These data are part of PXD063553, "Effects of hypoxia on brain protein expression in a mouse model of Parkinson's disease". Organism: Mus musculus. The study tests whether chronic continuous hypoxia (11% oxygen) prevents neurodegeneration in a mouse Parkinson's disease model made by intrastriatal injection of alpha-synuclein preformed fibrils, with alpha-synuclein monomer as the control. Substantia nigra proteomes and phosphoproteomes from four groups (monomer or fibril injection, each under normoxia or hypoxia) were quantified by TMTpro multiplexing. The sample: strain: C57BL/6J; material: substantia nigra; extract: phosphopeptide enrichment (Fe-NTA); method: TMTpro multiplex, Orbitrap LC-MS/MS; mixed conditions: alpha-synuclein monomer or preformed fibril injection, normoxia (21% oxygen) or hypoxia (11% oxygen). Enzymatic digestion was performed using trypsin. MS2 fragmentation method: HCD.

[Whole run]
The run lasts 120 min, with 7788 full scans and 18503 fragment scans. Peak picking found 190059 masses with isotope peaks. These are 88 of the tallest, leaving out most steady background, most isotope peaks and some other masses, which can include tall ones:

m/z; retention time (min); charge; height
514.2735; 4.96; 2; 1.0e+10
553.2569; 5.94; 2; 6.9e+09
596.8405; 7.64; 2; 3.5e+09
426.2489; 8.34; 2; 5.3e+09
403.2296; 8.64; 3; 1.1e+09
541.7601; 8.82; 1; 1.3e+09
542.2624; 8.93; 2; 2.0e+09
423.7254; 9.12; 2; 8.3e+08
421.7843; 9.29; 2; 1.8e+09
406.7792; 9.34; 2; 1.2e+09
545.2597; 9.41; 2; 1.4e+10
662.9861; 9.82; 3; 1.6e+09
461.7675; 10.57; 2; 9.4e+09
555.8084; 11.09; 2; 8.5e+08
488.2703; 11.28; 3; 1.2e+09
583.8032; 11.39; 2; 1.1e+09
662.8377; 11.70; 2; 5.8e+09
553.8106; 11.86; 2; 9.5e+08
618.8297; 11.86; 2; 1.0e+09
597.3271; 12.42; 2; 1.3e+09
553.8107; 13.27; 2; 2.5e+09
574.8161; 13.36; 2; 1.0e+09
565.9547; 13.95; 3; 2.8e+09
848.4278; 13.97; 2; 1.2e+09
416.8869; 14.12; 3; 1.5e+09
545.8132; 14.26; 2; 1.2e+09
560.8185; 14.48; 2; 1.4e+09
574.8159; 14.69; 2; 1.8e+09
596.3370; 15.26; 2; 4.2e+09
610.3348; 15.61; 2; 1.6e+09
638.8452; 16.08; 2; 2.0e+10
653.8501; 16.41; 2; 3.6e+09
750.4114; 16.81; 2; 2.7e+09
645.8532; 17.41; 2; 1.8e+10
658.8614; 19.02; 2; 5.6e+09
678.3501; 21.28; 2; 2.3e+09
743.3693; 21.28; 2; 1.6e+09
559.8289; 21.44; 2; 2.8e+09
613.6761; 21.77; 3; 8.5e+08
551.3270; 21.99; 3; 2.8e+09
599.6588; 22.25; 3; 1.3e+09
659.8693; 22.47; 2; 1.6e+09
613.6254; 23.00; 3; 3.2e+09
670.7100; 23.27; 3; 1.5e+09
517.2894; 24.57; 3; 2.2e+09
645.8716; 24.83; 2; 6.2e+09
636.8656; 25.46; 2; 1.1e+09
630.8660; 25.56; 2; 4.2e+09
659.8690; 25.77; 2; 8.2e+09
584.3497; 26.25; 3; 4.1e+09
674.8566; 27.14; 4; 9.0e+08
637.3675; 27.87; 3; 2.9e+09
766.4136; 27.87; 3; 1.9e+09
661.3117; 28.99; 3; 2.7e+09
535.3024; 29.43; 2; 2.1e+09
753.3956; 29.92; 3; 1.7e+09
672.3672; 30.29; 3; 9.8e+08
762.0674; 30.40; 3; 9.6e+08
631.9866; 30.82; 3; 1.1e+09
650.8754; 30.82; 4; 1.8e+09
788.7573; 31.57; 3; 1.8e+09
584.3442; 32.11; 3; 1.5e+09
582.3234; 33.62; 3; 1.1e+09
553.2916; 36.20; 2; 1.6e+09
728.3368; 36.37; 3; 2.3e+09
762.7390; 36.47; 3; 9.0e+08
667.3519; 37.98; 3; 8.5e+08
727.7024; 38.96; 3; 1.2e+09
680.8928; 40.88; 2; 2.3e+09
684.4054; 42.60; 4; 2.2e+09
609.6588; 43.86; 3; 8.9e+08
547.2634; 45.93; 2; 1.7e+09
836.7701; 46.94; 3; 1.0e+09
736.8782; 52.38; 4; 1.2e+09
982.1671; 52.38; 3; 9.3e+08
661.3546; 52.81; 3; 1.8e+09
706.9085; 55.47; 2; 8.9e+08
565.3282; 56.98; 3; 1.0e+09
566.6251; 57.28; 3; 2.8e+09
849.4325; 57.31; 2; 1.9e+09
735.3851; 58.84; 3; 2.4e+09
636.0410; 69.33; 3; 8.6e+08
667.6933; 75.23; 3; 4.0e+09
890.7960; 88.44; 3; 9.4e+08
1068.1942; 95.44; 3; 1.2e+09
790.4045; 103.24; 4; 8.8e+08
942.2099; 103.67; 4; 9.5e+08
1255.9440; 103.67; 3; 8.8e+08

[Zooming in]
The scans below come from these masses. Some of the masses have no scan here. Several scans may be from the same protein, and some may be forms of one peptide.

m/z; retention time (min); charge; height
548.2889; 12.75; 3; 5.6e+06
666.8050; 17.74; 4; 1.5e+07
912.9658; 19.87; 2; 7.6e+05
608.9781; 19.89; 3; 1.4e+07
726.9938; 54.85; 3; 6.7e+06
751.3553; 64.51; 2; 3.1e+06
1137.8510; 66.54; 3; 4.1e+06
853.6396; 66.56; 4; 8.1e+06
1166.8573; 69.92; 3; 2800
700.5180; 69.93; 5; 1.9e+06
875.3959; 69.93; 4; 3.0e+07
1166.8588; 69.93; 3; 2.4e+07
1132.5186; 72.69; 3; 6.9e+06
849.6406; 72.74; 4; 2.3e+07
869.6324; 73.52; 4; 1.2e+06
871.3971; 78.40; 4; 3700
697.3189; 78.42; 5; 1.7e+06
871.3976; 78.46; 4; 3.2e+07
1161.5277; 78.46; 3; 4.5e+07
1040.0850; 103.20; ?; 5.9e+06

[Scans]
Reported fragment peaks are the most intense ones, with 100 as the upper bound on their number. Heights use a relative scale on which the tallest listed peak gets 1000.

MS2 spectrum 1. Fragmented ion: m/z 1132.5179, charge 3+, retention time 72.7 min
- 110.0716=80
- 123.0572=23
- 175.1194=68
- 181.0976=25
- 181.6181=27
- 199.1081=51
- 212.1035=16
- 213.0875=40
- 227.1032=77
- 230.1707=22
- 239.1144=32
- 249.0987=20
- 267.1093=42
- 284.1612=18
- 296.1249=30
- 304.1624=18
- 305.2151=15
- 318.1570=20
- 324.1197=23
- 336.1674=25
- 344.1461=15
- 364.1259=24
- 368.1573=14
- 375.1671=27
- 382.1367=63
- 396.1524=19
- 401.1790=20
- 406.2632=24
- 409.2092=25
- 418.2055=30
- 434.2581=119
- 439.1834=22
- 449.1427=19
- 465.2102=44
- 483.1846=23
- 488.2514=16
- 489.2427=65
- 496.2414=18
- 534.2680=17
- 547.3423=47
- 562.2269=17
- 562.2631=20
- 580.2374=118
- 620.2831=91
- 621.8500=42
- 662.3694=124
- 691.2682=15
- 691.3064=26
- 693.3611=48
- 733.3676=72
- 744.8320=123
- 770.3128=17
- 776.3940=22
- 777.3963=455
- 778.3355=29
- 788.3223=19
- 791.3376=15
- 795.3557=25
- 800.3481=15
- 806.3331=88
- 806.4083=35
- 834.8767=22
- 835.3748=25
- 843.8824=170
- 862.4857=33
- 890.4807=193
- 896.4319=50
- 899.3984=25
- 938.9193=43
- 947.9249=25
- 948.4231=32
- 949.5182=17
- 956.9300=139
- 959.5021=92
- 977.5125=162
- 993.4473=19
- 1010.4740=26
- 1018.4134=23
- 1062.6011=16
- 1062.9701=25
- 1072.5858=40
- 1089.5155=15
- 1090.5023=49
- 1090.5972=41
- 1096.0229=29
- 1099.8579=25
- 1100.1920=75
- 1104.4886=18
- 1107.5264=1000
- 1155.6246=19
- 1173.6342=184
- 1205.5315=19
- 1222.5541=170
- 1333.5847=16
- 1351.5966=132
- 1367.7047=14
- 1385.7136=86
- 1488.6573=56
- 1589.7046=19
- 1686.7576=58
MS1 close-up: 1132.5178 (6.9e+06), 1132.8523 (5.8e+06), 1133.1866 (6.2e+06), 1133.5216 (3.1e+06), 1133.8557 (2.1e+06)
Assignment: (tmtpro)-ELDDISLT(ph)PDPEPTHEDPNYLMANER - firm
Annotation: y1 +R at 175.1194 | y2 +E at 304.1624 | y3 +N at 418.2055 | y4 +A at 489.2427 | y5 +M at 620.2831 | y6 +L at 733.3676 | y7 +Y at 896.4319 | y8 +N at 1010.4740 | y9 +P at 1107.5264 | y10 +D at 1222.5541 | y11 +E at 1351.5966 | y12 +H at 1488.6573 | y12++ at 744.8320 | y13 +T at 1589.7046 | y13++ at 795.3557 | y14 +P at 1686.7576 | y14++ at 843.8824 | y16++ +PE at 956.9300 | y18++ +PD at 1062.9701 | b1 +(tmtpro)-E at 434.2581 | b2 +L at 547.3423 | b3 +D at 662.3694 | b4 +D at 777.3963 | b5 +I at 890.4807 | b6 +S at 977.5125 | b7 +L at 1090.5972 | y3-NH3 at 401.1790 | y8-NH3 at 993.4473 | y9-H2O at 1089.5155 | y9-NH3 at 1090.5023 | y10-NH3 at 1205.5315 | y11-H2O at 1333.5847 | y14-H2O++ at 834.8767 | y14-NH3++ at 835.3748 | y15-H2O++ at 899.3984 | y16-H2O++ at 947.9249 | y16-NH3++ at 948.4231 | y19-H3PO4++ at 1104.4886 | b6-H2O at 959.5021 | b7-H2O at 1072.5858 | b8-H3PO4 at 1173.6342 | b10-H3PO4 at 1385.7136 | b17-H3PO4++ at 1096.0229 | a1 at 406.2632 | a5 at 862.4857 | a6 at 949.5182 | a7 at 1062.6011 | prec-H3PO4+++ at 1099.8579 | int. PT-H2O at 181.0976 | int. PT at 199.1081 | int. PN at 212.1035 | int. PD at 213.0875 | int. PE at 227.1032 | int. TH at 239.1144 | int. HE-H2O at 249.0987 | int. HE at 267.1093 | int. PTH-H2O at 318.1570 | int. PTH at 336.1674 | int. LDD at 344.1461 | int. SLT(ph)-H2O at 364.1259 | int. THE at 368.1573 | int. PNY at 375.1671 | int. SLT(ph) at 382.1367 | int. PDPE at 439.1834 | int. EPTH at 465.2102 | int. THED at 483.1846 | int. PNYL at 488.2514 | int. PEPTH at 562.2631 | int. PTHED at 580.2374 | int. PEPTHE at 691.3064 | imm. H at 110.0716 | cleaved tag at 305.2151 | prec-H3PO4+++ isotope at 1100.1920

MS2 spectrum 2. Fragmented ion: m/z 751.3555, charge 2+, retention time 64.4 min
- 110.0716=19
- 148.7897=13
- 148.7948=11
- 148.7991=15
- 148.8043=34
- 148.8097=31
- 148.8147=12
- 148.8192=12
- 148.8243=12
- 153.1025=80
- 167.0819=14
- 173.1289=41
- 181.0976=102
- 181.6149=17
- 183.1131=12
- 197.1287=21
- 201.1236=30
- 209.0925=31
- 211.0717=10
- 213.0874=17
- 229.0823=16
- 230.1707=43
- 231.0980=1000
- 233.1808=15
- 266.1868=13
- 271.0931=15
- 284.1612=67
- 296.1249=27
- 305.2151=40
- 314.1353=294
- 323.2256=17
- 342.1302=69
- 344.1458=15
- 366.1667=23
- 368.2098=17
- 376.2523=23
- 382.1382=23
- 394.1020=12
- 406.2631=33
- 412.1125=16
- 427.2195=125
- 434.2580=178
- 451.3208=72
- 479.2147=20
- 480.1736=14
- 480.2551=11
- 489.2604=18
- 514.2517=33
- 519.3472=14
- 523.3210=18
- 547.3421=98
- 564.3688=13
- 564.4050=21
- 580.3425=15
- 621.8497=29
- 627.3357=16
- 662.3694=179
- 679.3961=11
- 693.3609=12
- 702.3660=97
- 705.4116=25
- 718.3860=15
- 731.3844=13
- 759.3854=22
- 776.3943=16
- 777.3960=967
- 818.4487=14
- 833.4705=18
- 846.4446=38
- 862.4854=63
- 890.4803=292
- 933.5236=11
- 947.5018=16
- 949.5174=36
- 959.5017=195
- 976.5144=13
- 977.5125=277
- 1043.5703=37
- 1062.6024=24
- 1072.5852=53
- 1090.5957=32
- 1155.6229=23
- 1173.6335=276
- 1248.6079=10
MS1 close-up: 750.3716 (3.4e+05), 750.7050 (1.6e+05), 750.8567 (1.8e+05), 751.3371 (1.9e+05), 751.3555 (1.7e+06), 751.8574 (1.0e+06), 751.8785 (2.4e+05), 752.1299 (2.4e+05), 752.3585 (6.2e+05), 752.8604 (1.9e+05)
Compared with scan 1, this peptide measures about 1893.84 Da lighter. Shared peaks include scan 1's b1, b2, b3, b4, b5, b6 and b7.
Assignment: (tmtpro)-ELDDISLT(ph)PD - firm
Annotation: y2 +PD at 231.0980 | y3 +T(ph) at 412.1125 | b1 +(tmtpro)-E at 434.2580 | b2 +L at 547.3421 | b3 +D at 662.3694 | b4 +D at 777.3960 | b5 +I at 890.4803 | b6 +S at 977.5125 | b7 +L at 1090.5957 | y2-H2O at 213.0874 | y3-H3PO4 at 314.1353 | y3-H2O at 394.1020 | y4-H3PO4 at 427.2195 | y5-H3PO4 at 514.2517 | y6-H3PO4 at 627.3357 | b4-H2O at 759.3854 | b6-H2O at 959.5017 | b7-H2O at 1072.5852 | b8-H3PO4 at 1173.6335 | a1 at 406.2631 | a2 at 519.3472 | a5 at 862.4854 | a6 at 949.5174 | a7 at 1062.6024 | prec-H3PO4++ at 702.3660 | int. IS-CO at 173.1289 | int. IS-H2O at 183.1131 | int. IS at 201.1236 | int. LDD at 344.1458 | int. SLT(ph) at 382.1382 | cleaved tag at 305.2151

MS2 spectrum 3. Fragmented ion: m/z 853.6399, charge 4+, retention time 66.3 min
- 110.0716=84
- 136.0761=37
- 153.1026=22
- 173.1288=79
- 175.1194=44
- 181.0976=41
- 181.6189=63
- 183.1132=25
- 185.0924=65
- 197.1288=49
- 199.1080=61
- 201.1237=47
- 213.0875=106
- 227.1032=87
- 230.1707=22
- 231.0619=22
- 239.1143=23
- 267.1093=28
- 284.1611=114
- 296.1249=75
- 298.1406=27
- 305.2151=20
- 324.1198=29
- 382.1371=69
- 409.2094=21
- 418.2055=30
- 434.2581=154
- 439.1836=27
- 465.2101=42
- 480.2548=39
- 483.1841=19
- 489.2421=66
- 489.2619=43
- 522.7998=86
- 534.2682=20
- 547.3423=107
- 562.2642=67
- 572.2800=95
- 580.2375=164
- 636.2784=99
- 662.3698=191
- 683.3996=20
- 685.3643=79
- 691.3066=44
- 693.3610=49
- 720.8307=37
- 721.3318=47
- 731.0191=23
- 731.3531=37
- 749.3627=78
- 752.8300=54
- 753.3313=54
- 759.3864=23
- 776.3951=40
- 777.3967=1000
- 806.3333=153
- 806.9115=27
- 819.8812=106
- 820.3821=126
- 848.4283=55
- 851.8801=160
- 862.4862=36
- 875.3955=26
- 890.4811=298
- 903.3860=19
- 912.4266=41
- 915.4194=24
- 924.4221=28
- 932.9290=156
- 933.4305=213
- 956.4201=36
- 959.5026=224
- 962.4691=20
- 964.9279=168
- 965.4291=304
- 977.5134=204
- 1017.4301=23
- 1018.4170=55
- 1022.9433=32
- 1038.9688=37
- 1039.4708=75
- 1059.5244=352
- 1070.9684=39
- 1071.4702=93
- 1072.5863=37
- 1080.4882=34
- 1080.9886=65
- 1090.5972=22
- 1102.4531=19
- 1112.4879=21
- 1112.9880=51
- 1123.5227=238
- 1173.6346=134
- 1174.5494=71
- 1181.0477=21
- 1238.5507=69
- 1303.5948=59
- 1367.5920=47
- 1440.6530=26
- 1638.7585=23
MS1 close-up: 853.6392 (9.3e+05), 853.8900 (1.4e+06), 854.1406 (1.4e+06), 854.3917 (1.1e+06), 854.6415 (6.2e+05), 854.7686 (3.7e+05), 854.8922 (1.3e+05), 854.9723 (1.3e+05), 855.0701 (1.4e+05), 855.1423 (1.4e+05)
Compared with scan 1, the neutral mass is about 16.00 Da heavier. Shared peaks include scan 1's b3, b4, b5, b6, b7, y1, y3 and y4. Shifted by that mass: scan 1's y5 to 636.2784, y6 to 749.3627, y7 to 912.4266, y9 to 1123.5227, y10 to 1238.5507.
Assignment: (tmtpro)-ELDDISLT(ph)PDPEPTHEDPNYLM(ox)ANER - firm
Annotation: y1 +R at 175.1194 | y3 +NE at 418.2055 | y4 +A at 489.2421 | y5 +M(ox) at 636.2784 | y6 +L at 749.3627 | y7 +Y at 912.4266 | y9 +PN at 1123.5227 | y9++ at 562.2642 | y10 +D at 1238.5507 | y11 +E at 1367.5920 | y12++ +H at 752.8300 | y14++ +PT at 851.8801 | y16++ +PE at 964.9279 | y18++ +PD at 1070.9684 | b1 +(tmtpro)-E at 434.2581 | b2 +L at 547.3423 | b3 +D at 662.3698 | b4 +D at 777.3967 | b5 +I at 890.4811 | b6 +S at 977.5134 | b7 +L at 1090.5972 | y5-CH4SO at 572.2800 | y6-CH4SO at 685.3643 | y6-H2O at 731.3531 | y7-CH4SO at 848.4283 | y8-CH4SO at 962.4691 | y9-CH4SO at 1059.5244 | y10-CH4SO at 1174.5494 | y11-CH4SO at 1303.5948 | y12-CH4SO++ at 720.8307 | y14-CH4SO at 1638.7585 | y14-CH4SO++ at 819.8812 | y16-CH4SO++ at 932.9290 | y16-NH3++ at 956.4201 | y18-CH4SO++ at 1038.9688 | y19-H3PO4++ at 1112.4879 | y25-H3PO4++ at 1440.6530 | b4-H2O at 759.3864 | b6-H2O at 959.5026 | b7-H2O at 1072.5863 | b8-H3PO4 at 1173.6346 | a5 at 862.4862 | int. IS-CO at 173.1288 | int. PT-H2O at 181.0976 | int. IS-H2O at 183.1132 | int. PD-CO at 185.0924 | int. PT at 199.1080 | int. IS at 201.1237 | int. PD at 213.0875 | int. PE at 227.1032 | int. DD at 231.0619 | int. TH at 239.1143 | int. HE at 267.1093 | int. SLT(ph) at 382.1371 | int. PDPE at 439.1836 | int. EPTH at 465.2101 | int. THED at 483.1841 | int. PTHED at 580.2375 | int. PEPTHE at 691.3066 | imm. H at 110.0716 | imm. Y at 136.0761 | cleaved tag at 305.2151 | y12-CH4SO++ isotope at 721.3318 | y12++ isotope at 753.3313 | y14-CH4SO++ isotope at 820.3821 | y16-CH4SO++ isotope at 933.4305 | y16++ isotope at 965.4291 | y18-CH4SO++ isotope at 1039.4708 | y18++ isotope at 1071.4702 | y19-H3PO4++ isotope at 1112.9880

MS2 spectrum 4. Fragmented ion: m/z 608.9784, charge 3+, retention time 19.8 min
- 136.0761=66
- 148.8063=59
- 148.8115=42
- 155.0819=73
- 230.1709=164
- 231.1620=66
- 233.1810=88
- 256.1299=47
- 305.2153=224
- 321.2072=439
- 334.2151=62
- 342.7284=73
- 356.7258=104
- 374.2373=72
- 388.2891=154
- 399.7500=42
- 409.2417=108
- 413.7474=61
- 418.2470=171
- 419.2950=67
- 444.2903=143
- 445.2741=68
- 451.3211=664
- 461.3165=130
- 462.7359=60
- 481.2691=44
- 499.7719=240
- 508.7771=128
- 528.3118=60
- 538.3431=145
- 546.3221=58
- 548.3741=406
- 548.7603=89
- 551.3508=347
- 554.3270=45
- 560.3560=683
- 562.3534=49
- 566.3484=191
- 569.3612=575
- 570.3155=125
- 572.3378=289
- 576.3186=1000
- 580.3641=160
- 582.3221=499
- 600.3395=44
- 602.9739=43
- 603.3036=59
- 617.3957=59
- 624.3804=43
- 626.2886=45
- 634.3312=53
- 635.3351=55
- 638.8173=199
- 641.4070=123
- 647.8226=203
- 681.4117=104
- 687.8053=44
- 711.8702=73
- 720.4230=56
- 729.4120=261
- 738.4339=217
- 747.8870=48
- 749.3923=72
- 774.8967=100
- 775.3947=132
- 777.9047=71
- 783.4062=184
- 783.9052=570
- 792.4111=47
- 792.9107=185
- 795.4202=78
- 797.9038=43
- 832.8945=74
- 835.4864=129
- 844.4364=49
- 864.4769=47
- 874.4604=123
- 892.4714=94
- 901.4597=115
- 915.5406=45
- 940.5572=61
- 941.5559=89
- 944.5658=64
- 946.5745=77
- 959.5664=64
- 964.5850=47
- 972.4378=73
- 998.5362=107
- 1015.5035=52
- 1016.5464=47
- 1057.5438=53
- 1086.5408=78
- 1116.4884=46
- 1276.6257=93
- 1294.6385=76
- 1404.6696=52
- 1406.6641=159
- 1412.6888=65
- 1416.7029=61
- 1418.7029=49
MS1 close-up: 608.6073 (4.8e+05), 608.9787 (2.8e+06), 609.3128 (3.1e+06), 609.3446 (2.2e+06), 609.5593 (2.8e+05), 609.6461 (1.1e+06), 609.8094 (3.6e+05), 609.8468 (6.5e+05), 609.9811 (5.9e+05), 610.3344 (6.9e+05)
Assignment: (tmtpro)-RPT(ph)ANGDYDK(tmtpro) - firm
Annotation: y1 +K(tmtpro) at 451.3211 | y2 +D at 566.3484 | y3 +Y at 729.4120 | y4 +D at 844.4364 | y5 +G at 901.4597 | y6 +N at 1015.5035 | y7 +A at 1086.5408 | b1 +(tmtpro)-R at 461.3165 | b1++ at 231.1620 | b5++ at 462.7359 | b7++ +GD at 548.7603 | b9++ +YD at 687.8053 | b3-H3PO4 at 641.4070 | b3-H3PO4++ at 321.2072 | b4-H2O at 792.4111 | b4-H3PO4++ at 356.7258 | b5-H3PO4++ at 413.7474 | b7-H3PO4 at 998.5362 | b7-H3PO4++ at 499.7719 | b9-H3PO4 at 1276.6257 | b9-H3PO4++ at 638.8173 | prec-H3PO4+++ at 576.3186 | prec-H2O+++ at 602.9739 | prec-NH3+++ at 603.3036 | imm. Y at 136.0761 | cleaved tag at 305.2153

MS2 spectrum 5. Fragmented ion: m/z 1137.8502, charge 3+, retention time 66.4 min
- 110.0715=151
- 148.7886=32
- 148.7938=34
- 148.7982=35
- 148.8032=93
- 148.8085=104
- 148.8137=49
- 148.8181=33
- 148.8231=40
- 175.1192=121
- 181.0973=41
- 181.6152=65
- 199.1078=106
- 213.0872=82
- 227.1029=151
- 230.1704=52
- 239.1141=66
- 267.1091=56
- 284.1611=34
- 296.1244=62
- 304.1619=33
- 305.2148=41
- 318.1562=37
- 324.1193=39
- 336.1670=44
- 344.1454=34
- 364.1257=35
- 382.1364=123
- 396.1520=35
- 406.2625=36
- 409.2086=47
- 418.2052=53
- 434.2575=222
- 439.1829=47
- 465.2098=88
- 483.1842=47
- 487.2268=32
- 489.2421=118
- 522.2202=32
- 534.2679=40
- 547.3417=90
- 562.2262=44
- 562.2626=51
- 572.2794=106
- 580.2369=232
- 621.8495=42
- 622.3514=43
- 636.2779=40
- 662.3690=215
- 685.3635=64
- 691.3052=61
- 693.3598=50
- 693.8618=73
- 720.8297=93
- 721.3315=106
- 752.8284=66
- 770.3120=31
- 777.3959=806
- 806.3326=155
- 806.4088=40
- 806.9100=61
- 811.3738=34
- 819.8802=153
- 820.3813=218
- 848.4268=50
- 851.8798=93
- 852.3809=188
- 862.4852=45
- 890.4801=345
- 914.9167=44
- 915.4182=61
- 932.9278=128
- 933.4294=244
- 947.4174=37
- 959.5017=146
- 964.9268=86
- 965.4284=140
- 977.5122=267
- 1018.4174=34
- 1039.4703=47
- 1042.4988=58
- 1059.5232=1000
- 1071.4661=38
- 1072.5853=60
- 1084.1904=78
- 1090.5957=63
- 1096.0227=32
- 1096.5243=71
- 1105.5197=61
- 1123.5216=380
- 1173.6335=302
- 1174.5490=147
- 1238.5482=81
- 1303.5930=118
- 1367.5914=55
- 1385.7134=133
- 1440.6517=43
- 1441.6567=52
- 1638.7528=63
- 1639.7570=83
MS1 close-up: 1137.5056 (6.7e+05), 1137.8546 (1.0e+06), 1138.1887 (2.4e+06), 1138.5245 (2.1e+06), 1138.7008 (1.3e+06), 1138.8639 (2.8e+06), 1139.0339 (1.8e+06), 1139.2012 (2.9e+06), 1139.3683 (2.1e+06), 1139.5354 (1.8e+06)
The same neutral mass as scan 3, in a different charge state and at about the same time. Recurring here: that scan's y5, y9, y9++, y10, y11, y12++, y14++ and y16++.
Assignment: (tmtpro)-ELDDISLT(ph)PDPEPTHEDPNYLM(ox)ANER - firm
Annotation: y1 +R at 175.1192 | y2 +E at 304.1619 | y3 +N at 418.2052 | y4 +A at 489.2421 | y5 +M(ox) at 636.2779 | y9 at 1123.5216 | y9++ at 562.2626 | y10 +D at 1238.5482 | y11 +E at 1367.5914 | y12++ +H at 752.8284 | y14++ +PT at 851.8798 | y16++ +PE at 964.9268 | b1 +(tmtpro)-E at 434.2575 | b2 +L at 547.3417 | b3 +D at 662.3690 | b4 +D at 777.3959 | b5 +I at 890.4801 | b6 +S at 977.5122 | b7 +L at 1090.5957 | y5-CH4SO at 572.2794 | y6-CH4SO at 685.3635 | y7-CH4SO at 848.4268 | y9-CH4SO at 1059.5232 | y9-H2O at 1105.5197 | y10-CH4SO at 1174.5490 | y11-CH4SO at 1303.5930 | y12-CH4SO++ at 720.8297 | y14-CH4SO at 1638.7528 | y14-CH4SO++ at 819.8802 | y16-CH4SO++ at 932.9278 | y25-H3PO4++ at 1440.6517 | b6-H2O at 959.5017 | b7-H2O at 1072.5853 | b8-H3PO4 at 1173.6335 | b10-H3PO4 at 1385.7134 | b17-H3PO4++ at 1096.0227 | a1 at 406.2625 | a5 at 862.4852 | int. PT-H2O at 181.0973 | int. PT at 199.1078 | int. PD at 213.0872 | int. PE at 227.1029 | int. TH at 239.1141 | int. HE at 267.1091 | int. PTH-H2O at 318.1562 | int. PTH at 336.1670 | int. LDD at 344.1454 | int. SLT(ph)-H2O at 364.1257 | int. SLT(ph) at 382.1364 | int. PDPE at 439.1829 | int. EPTH at 465.2098 | int. THED at 483.1842 | int. PTHED at 580.2369 | int. PEPTHE at 691.3052 | imm. H at 110.0715 | cleaved tag at 305.2148 | y12-CH4SO++ isotope at 721.3315 | y14-CH4SO++ isotope at 820.3813 | y14++ isotope at 852.3809 | y16-CH4SO++ isotope at 933.4294 | y16++ isotope at 965.4284 | b17-H3PO4++ isotope at 1096.5243 | y14-CH4SO isotope at 1639.7570

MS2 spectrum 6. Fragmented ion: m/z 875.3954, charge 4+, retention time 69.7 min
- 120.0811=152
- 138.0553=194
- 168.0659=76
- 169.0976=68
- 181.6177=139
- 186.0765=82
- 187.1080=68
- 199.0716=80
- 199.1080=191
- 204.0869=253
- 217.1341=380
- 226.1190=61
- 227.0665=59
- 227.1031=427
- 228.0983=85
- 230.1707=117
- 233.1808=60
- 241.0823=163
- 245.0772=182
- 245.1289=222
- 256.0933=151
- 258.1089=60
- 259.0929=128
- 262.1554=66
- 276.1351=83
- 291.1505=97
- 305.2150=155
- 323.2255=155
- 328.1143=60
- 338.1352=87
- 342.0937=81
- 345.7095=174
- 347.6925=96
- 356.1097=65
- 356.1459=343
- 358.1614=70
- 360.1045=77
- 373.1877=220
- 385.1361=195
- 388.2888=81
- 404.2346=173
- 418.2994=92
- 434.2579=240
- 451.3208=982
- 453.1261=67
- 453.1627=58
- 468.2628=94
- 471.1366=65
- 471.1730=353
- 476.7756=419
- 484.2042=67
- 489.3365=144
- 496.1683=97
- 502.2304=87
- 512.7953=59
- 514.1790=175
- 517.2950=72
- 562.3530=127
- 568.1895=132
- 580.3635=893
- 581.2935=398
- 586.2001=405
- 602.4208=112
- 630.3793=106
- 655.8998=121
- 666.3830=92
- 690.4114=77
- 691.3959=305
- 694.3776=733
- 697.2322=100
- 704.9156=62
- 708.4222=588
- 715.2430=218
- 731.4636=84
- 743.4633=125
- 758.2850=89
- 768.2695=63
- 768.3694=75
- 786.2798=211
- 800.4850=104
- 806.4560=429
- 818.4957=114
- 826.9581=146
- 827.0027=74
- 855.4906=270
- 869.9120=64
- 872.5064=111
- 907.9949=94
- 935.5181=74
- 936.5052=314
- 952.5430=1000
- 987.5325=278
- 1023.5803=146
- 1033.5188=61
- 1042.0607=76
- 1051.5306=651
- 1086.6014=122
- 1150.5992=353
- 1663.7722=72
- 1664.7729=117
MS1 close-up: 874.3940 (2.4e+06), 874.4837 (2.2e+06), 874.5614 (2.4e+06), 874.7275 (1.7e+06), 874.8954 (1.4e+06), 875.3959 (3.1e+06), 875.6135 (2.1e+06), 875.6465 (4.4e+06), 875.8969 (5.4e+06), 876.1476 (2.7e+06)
Assignment: (tmtpro)-EM(ox)LLEDVGS(ph)EEEPEEDDEAPFQEK(tmtpro) - firm
Annotation: y1 +K(tmtpro) at 451.3208 | y2 +E at 580.3635 | y3 +Q at 708.4222 | y4 +F at 855.4906 | y5 +P at 952.5430 | y5++ at 476.7756 | y6 +A at 1023.5803 | b1 +(tmtpro)-E at 434.2579 | b2 +M(ox) at 581.2935 | b3 +L at 694.3776 | b5 +LE at 936.5052 | b6 +D at 1051.5306 | b7 +V at 1150.5992 | y2-H2O at 562.3530 | y3-H2O at 690.4114 | y3-NH3 at 691.3959 | y3-H2O++ at 345.7095 | y5-NH3 at 935.5181 | y5-NH3++ at 468.2628 | b2-CH4SO at 517.2950 | b3-CH4SO at 630.3793 | b4-CH4SO at 743.4633 | b5-CH4SO at 872.5064 | b6-CH4SO at 987.5325 | b6-H2O at 1033.5188 | b7-CH4SO at 1086.6014 | b12-H3PO4 at 1663.7722 | a3 at 666.3830 | int. AP at 169.0976 | int. EP-CO at 199.1080 | int. PF-CO at 217.1341 | int. ED-H2O at 227.0665 | int. EP at 227.1031 | int. EE-H2O at 241.0823 | int. ED at 245.0772 | int. PF at 245.1289 | int. QE at 258.1089 | int. EE at 259.0929 | int. FQ at 276.1351 | int. EEP-H2O at 338.1352 | int. EDD-H2O at 342.0937 | int. EEP at 356.1459 | int. LED at 358.1614 | int. EDD at 360.1045 | int. PFQ at 373.1877 | int. PEED at 471.1730 | int. PFQE at 502.2304 | int. PEEDD at 586.2001 | int. PEEDDE at 715.2430 | imm. F at 120.0811 | cleaved tag at 305.2150 | b12-H3PO4 isotope at 1664.7729

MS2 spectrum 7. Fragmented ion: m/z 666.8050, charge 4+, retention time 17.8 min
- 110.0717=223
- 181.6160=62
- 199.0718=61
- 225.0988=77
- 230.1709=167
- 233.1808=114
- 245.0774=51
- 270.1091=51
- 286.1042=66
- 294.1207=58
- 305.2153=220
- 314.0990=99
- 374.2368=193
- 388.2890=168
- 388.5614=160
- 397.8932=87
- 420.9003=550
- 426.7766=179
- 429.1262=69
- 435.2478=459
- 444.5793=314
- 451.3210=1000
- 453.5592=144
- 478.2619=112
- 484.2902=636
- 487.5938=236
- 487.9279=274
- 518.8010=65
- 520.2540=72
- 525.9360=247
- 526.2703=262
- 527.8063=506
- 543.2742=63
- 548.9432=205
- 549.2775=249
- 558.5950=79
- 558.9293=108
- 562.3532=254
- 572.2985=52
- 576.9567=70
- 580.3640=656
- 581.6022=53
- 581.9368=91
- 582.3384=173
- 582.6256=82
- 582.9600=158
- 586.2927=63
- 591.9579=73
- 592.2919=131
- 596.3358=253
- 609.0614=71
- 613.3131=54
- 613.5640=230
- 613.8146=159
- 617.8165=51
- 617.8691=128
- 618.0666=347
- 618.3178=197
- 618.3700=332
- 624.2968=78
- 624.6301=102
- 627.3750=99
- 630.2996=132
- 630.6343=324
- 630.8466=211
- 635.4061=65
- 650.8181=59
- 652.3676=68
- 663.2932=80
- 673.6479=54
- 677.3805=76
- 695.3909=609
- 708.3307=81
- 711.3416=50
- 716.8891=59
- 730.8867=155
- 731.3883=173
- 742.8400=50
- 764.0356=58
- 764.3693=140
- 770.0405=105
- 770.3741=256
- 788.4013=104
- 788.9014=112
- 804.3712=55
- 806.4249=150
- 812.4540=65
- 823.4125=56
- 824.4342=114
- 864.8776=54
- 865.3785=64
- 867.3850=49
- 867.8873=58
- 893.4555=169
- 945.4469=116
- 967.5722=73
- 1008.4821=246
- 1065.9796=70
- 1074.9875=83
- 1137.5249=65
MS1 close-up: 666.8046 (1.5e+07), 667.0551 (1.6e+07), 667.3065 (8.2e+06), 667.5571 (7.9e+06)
Assignment: (tmtpro)-K(tmtpro)DDSHS(ph)AEDS(ph)EDEK(tmtpro) - firm
Annotation: y1 +K(tmtpro) at 451.3210 | y2 +E at 580.3640 | y3 +D at 695.3909 | y4 +E at 824.4342 | b2++ +(tmtpro)-K(tmtpro)D at 426.7766 | b3 +D at 967.5722 | b3++ at 484.2902 | b4++ +S at 527.8063 | b5++ +H at 596.3358 | b5+++ at 397.8932 | b6+++ +S(ph) at 453.5592 | b8+++ +AE at 520.2540 | b9+++ +D at 558.5950 | y2-H2O at 562.3532 | y3-H2O at 677.3805 | y4-H2O at 806.4249 | y5-H3PO4 at 893.4555 | y6-H3PO4 at 1008.4821 | y7-H3PO4 at 1137.5249 | b4-H2O++ at 518.8010 | b6-H3PO4++ at 630.8466 | b8-H3PO4++ at 730.8867 | b9-H3PO4++ at 788.4013 | imm. H at 110.0717 | cleaved tag at 305.2153 | b9+++ isotope at 558.9293 | b8-H3PO4++ isotope at 731.3883 | b9-H3PO4++ isotope at 788.9014

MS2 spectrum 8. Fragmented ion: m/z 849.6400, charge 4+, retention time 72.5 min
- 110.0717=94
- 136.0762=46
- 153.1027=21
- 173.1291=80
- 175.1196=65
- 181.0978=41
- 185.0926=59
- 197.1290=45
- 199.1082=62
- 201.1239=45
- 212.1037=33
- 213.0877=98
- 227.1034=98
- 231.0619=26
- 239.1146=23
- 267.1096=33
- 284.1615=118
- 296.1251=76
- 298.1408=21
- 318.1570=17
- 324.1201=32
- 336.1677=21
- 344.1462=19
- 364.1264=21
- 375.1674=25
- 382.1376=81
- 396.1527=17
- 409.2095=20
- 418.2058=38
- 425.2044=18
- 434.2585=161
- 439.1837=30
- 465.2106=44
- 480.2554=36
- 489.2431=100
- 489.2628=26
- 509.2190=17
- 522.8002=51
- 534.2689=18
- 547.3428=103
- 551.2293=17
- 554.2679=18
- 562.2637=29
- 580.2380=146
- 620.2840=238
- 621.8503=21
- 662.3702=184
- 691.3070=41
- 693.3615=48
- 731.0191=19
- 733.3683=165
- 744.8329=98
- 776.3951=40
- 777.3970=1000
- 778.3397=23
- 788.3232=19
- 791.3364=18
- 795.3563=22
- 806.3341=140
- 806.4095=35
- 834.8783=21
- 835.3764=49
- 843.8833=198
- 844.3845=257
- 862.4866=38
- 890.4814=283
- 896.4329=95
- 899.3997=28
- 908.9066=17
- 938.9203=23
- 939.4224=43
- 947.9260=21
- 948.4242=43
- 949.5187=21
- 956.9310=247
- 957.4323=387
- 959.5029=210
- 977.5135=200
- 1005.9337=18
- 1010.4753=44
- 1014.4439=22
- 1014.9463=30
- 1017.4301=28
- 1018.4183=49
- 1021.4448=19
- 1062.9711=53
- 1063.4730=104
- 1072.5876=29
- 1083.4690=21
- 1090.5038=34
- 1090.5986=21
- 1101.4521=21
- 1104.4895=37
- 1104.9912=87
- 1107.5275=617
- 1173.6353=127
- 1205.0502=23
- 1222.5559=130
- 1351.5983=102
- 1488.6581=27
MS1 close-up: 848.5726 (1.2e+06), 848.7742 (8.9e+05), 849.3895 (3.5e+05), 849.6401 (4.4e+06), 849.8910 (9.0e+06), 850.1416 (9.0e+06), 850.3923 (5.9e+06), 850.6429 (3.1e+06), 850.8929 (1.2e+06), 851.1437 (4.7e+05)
Same neutral mass as scan 1, at another charge and at about the same time. Recurring here: that scan's y10, y11, y12, y12++, y13++, y14++, y16++ and y18++.
Assignment: (tmtpro)-ELDDISLT(ph)PDPEPTHEDPNYLMANER - firm
Annotation: y1 +R at 175.1196 | y3 +NE at 418.2058 | y4 +A at 489.2431 | y5 +M at 620.2840 | y6 +L at 733.3683 | y7 +Y at 896.4329 | y8 +N at 1010.4753 | y9 +P at 1107.5275 | y9++ at 554.2679 | y10 +D at 1222.5559 | y11 +E at 1351.5983 | y12 +H at 1488.6581 | y12++ at 744.8329 | y13++ +T at 795.3563 | y14++ +P at 843.8833 | y16++ +PE at 956.9310 | y17++ +D at 1014.4439 | y18++ +P at 1062.9711 | b1 +(tmtpro)-E at 434.2585 | b2 +L at 547.3428 | b3 +D at 662.3702 | b4 +D at 777.3970 | b5 +I at 890.4814 | b6 +S at 977.5135 | b7 +L at 1090.5986 | y9-NH3 at 1090.5038 | y14-H2O++ at 834.8783 | y14-NH3++ at 835.3764 | y15-H2O++ at 899.3997 | y16-H2O++ at 947.9260 | y16-NH3++ at 948.4242 | y17-NH3++ at 1005.9337 | y19-H3PO4++ at 1104.4895 | b6-H2O at 959.5029 | b7-H2O at 1072.5876 | b8-H3PO4 at 1173.6353 | a5 at 862.4866 | a6 at 949.5187 | int. IS-CO at 173.1291 | int. PT-H2O at 181.0978 | int. PD-CO at 185.0926 | int. PT at 199.1082 | int. IS at 201.1239 | int. PN at 212.1037 | int. PD at 213.0877 | int. PE at 227.1034 | int. DD at 231.0619 | int. TH at 239.1146 | int. HE at 267.1096 | int. PTH-H2O at 318.1570 | int. PTH at 336.1677 | int. LDD at 344.1462 | int. SLT(ph)-H2O at 364.1264 | int. PNY at 375.1674 | int. SLT(ph) at 382.1376 | int. PEPT at 425.2044 | int. PDPE at 439.1837 | int. EPTH at 465.2106 | int. PEPTH at 562.2637 | int. PTHED at 580.2380 | int. PEPTHE at 691.3070 | imm. H at 110.0717 | imm. Y at 136.0762 | y14++ isotope at 844.3845 | y16++ isotope at 957.4323 | y17++ isotope at 1014.9463 | y18++ isotope at 1063.4730 | y19-H3PO4++ isotope at 1104.9912

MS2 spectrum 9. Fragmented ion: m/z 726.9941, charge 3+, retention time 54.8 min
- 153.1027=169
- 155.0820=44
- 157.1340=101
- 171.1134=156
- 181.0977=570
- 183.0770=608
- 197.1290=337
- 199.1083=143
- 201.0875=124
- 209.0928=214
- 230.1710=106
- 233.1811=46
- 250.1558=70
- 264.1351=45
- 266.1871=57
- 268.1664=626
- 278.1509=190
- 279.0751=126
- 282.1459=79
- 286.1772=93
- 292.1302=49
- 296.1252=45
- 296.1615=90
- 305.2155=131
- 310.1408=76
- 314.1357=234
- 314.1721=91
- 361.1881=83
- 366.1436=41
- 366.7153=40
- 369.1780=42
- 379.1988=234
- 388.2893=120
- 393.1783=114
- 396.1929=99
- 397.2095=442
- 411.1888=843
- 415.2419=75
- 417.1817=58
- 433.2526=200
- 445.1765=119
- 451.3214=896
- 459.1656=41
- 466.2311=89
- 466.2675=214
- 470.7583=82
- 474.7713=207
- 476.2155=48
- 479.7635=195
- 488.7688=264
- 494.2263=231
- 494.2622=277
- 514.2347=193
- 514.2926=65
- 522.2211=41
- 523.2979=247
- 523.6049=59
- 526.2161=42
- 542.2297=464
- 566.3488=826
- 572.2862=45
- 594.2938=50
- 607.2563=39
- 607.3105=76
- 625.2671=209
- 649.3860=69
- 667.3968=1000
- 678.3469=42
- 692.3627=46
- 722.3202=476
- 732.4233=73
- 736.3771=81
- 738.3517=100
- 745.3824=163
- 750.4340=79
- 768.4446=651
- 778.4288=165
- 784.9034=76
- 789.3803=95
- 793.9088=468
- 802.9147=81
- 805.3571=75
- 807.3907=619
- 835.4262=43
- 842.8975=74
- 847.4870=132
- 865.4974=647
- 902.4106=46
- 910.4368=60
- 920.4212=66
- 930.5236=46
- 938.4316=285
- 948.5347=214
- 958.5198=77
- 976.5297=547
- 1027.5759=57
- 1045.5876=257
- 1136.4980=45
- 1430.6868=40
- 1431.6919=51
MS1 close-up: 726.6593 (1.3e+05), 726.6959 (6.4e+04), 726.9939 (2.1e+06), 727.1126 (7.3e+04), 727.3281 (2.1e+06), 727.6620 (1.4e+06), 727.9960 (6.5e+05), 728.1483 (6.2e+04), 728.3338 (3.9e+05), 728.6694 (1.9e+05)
Assignment: (ac)-SALT(ph)PPTDMPT(ph)PTTDK(tmtpro) - good
Annotation: y1 +K(tmtpro) at 451.3214 | y2 +D at 566.3488 | y3 +T at 667.3968 | y4 +T at 768.4446 | y5 +P at 865.4974 | y5++ at 433.2526 | y7++ +PT(ph) at 572.2862 | y12++ at 842.8975 | b2 +(ac)-SA at 201.0875 | b3 +L at 314.1721 | y3-H2O at 649.3860 | y4-H2O at 750.4340 | y5-H2O at 847.4870 | y6-H3PO4 at 948.5347 | y6-H3PO4++ at 474.7713 | y7-H3PO4 at 1045.5876 | y7-H3PO4++ at 523.2979 | y11-H3PO4++ at 745.3824 | y12-H3PO4++ at 793.9088 | b2-H2O at 183.0770 | b3-H2O at 296.1615 | b4-H3PO4 at 397.2095 | b5-H3PO4 at 494.2622 | b7-H3PO4 at 692.3627 | b8-H3PO4 at 807.3907 | b9-H3PO4 at 938.4316 | a3 at 286.1772 | int. PT-CO at 171.1134 | int. PT-H2O at 181.0977 | int. PT at 199.1083 | int. T(ph)P at 279.0751 | int. PTD-H2O at 296.1252 | int. PTD at 314.1357 | int. ALT(ph) at 366.1436 | int. PPTD at 411.1888 | int. PTDM at 445.1765 | int. PPTDM at 542.2297 | cleaved tag at 305.2155

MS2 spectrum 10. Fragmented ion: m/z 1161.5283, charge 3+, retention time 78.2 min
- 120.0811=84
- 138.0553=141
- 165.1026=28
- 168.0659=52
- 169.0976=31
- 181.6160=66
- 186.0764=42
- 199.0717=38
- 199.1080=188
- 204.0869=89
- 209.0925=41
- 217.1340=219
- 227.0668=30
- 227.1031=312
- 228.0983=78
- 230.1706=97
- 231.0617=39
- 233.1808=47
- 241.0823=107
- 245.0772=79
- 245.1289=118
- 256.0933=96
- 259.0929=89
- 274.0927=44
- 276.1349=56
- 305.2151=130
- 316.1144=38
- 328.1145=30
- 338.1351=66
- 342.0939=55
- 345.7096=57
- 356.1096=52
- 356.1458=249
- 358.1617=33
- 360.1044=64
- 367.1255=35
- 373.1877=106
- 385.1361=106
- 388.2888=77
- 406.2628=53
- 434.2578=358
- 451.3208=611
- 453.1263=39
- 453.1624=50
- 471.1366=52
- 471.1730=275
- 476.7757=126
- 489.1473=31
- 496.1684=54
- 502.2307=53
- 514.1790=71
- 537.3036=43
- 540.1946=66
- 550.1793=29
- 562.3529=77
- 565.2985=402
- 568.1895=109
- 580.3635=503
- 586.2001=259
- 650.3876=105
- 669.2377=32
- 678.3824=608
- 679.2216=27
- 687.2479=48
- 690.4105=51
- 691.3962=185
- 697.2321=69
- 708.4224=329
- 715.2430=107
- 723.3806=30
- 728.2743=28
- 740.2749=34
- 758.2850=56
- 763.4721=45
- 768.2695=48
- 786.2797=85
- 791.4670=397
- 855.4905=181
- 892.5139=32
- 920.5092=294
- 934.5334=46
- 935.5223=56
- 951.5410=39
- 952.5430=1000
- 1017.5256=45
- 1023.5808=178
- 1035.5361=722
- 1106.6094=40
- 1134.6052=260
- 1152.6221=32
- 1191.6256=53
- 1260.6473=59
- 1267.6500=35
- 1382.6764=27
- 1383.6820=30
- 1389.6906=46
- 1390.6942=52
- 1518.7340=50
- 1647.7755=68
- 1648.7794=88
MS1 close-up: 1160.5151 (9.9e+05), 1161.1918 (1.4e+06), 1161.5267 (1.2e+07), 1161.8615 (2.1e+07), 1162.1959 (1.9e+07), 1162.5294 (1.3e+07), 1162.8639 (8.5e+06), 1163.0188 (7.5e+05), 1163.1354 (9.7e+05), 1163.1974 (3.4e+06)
Relative to scan 6, this peptide measures about 15.99 Da lighter. The peaks in common include scan 6's b1, y1, y2, y3, y4, y5, y5++ and y6. Shifted by that mass: that scan's b2 to 565.2985, b3 to 678.3824, b5 to 920.5092, b6 to 1035.5361, b7 to 1134.6052.
Assignment: (tmtpro)-EMLLEDVGS(ph)EEEPEEDDEAPFQEK(tmtpro) - firm
Annotation: y1 +K(tmtpro) at 451.3208 | y2 +E at 580.3635 | y3 +Q at 708.4224 | y4 +F at 855.4905 | y5 +P at 952.5430 | y5++ at 476.7757 | y6 +A at 1023.5808 | y7 +E at 1152.6221 | y8 +D at 1267.6500 | y9 +D at 1382.6764 | b1 +(tmtpro)-E at 434.2578 | b2 +M at 565.2985 | b3 +L at 678.3824 | b4 +L at 791.4670 | b5 +E at 920.5092 | b6 +D at 1035.5361 | b7 +V at 1134.6052 | b8 +G at 1191.6256 | y2-H2O at 562.3529 | y3-H2O at 690.4105 | y3-NH3 at 691.3962 | y3-H2O++ at 345.7096 | y5-H2O at 934.5334 | y5-NH3 at 935.5223 | b6-H2O at 1017.5256 | b9-H3PO4 at 1260.6473 | b10-H3PO4 at 1389.6906 | b11-H3PO4 at 1518.7340 | b12-H3PO4 at 1647.7755 | a1 at 406.2628 | a2 at 537.3036 | a3 at 650.3876 | a4 at 763.4721 | a5 at 892.5139 | a7 at 1106.6094 | int. AP at 169.0976 | int. EP-CO at 199.1080 | int. EP-H2O at 209.0925 | int. PF-CO at 217.1340 | int. ED-H2O at 227.0668 | int. EP at 227.1031 | int. DD at 231.0617 | int. EE-H2O at 241.0823 | int. ED at 245.0772 | int. PF at 245.1289 | int. EE at 259.0929 | int. FQ at 276.1349 | int. DEA at 316.1144 | int. EEP-H2O at 338.1351 | int. EDD-H2O at 342.0939 | int. EEP at 356.1458 | int. LED at 358.1617 | int. EDD at 360.1044 | int. PFQ at 373.1877 | int. PEED at 471.1730 | int. EEDD at 489.1473 | int. PFQE at 502.2307 | int. PEEDD at 586.2001 | int. PEEDDE at 715.2430 | imm. F at 120.0811 | cleaved tag at 305.2151 | y9 isotope at 1383.6820 | b10-H3PO4 isotope at 1390.6942 | b12-H3PO4 isotope at 1648.7794

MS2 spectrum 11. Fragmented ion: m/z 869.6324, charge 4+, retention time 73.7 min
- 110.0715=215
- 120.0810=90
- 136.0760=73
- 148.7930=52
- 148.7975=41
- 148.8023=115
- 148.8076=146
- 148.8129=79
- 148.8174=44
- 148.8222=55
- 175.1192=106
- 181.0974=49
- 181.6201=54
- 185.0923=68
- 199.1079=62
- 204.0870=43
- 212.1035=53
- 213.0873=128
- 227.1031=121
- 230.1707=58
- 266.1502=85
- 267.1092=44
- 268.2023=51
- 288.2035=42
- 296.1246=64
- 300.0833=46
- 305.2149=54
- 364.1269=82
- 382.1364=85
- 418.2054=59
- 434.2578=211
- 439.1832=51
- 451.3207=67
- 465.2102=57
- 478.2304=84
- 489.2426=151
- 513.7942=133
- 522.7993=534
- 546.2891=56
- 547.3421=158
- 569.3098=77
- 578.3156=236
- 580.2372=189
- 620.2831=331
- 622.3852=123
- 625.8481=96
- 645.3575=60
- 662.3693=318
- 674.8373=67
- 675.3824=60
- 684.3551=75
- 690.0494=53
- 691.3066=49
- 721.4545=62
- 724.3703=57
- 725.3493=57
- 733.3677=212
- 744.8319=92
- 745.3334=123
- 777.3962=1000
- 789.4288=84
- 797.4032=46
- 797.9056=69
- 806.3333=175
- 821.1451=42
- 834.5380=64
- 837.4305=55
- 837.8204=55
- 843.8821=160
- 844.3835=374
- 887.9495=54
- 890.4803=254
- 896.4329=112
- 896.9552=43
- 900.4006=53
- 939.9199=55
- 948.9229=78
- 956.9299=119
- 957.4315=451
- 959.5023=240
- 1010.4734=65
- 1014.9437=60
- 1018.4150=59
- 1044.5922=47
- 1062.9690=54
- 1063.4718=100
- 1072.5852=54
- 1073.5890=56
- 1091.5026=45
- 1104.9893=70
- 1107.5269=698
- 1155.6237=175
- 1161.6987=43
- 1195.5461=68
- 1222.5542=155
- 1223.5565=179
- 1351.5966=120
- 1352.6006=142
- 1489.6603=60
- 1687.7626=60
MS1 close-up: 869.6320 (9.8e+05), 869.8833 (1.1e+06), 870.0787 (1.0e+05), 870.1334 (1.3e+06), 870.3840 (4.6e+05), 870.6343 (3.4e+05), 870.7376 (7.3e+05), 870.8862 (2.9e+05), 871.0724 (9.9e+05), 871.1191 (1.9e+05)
Against scan 1, this peptide measures about 79.97 Da heavier. Shared peaks include scan 1's y6, y7, y8, y9, y10, y12++, y14++ and y16++.
Assignment: (tmtpro)-ELDDIS(ph)LT(ph)PDPEPTHEDPNYLMANER - firm
Annotation: y1 +R at 175.1192 | y3 +NE at 418.2054 | y4 +A at 489.2426 | y5 +M at 620.2831 | y6 +L at 733.3677 | y7 +Y at 896.4329 | y8 +N at 1010.4734 | y9 +P at 1107.5269 | y10 +D at 1222.5542 | y12++ +HE at 744.8319 | y14++ +PT at 843.8821 | y16++ +PE at 956.9299 | b1 +(tmtpro)-E at 434.2578 | b2 +L at 547.3421 | b3 +D at 662.3693 | b4 +D at 777.3962 | b5 +I at 890.4803 | b15++ at 1062.9690 | b6-H3PO4 at 959.5023 | b7-H3PO4 at 1072.5852 | int. PT-H2O at 181.0974 | int. PD-CO at 185.0923 | int. PT at 199.1079 | int. PN at 212.1035 | int. PD at 213.0873 | int. PE at 227.1031 | int. HE at 267.1092 | int. HED-H2O at 364.1269 | int. HED at 382.1364 | int. PDPE at 439.1832 | int. EPTH at 465.2102 | int. PTHED at 580.2372 | int. PEPTHE at 691.3066 | imm. H at 110.0715 | imm. Y at 136.0760 | cleaved tag at 305.2149 | y12++ isotope at 745.3334 | b15++ isotope at 1063.4718 | b7-H3PO4 isotope at 1073.5890 | y10 isotope at 1223.5565

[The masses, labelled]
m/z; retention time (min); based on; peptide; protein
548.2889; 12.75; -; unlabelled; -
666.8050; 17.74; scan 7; (tmtpro)-K(tmtpro)DDSHS(ph)AEDS(ph)EDEK(tmtpro); Nucks1
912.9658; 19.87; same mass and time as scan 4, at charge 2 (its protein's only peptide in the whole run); (tmtpro)-RPT(ph)ANGDYDK(tmtpro); Cldn5 (rests on one peptide)
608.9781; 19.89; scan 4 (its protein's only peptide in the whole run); (tmtpro)-RPT(ph)ANGDYDK(tmtpro); Cldn5 (rests on one peptide)
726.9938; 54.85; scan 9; (ac)-SALT(ph)PPTDMPT(ph)PTTDK(tmtpro); Rufy3
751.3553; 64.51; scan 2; (tmtpro)-ELDDISLT(ph)PD; Rufy3
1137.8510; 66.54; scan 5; (tmtpro)-ELDDISLT(ph)PDPEPTHEDPNYLM(ox)ANER; Rufy3
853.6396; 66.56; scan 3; (tmtpro)-ELDDISLT(ph)PDPEPTHEDPNYLM(ox)ANER; Rufy3
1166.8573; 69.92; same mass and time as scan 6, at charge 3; (tmtpro)-EM(ox)LLEDVGS(ph)EEEPEEDDEAPFQEK(tmtpro); Nucks1
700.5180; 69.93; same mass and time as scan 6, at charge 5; (tmtpro)-EM(ox)LLEDVGS(ph)EEEPEEDDEAPFQEK(tmtpro); Nucks1
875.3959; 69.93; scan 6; (tmtpro)-EM(ox)LLEDVGS(ph)EEEPEEDDEAPFQEK(tmtpro); Nucks1
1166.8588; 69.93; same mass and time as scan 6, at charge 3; (tmtpro)-EM(ox)LLEDVGS(ph)EEEPEEDDEAPFQEK(tmtpro); Nucks1
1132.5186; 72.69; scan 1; (tmtpro)-ELDDISLT(ph)PDPEPTHEDPNYLMANER; Rufy3
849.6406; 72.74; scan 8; (tmtpro)-ELDDISLT(ph)PDPEPTHEDPNYLMANER; Rufy3
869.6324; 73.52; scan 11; (tmtpro)-ELDDIS(ph)LT(ph)PDPEPTHEDPNYLMANER; Rufy3
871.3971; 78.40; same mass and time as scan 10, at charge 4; (tmtpro)-EMLLEDVGS(ph)EEEPEEDDEAPFQEK(tmtpro); Nucks1
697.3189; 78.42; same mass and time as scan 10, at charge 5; (tmtpro)-EMLLEDVGS(ph)EEEPEEDDEAPFQEK(tmtpro); Nucks1
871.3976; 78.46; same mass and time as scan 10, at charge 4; (tmtpro)-EMLLEDVGS(ph)EEEPEEDDEAPFQEK(tmtpro); Nucks1
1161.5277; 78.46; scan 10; (tmtpro)-EMLLEDVGS(ph)EEEPEEDDEAPFQEK(tmtpro); Nucks1
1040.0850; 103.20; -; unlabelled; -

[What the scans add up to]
- Scans 1, 2, 3, 5, 8, 9 and 11: 3 peptides of Protein RUFY3 (Rufy3, Q9D394). These scans cover residues 2-17 and 44-69 of its 469 residues.
- Scans 6, 7 and 10: 2 peptides of Nuclear ubiquitous casein and cyclin-dependent kinase substrate 1 (Nucks1, Q80XU3). These scans cover residues 70-83 and 105-128 of its 234 residues.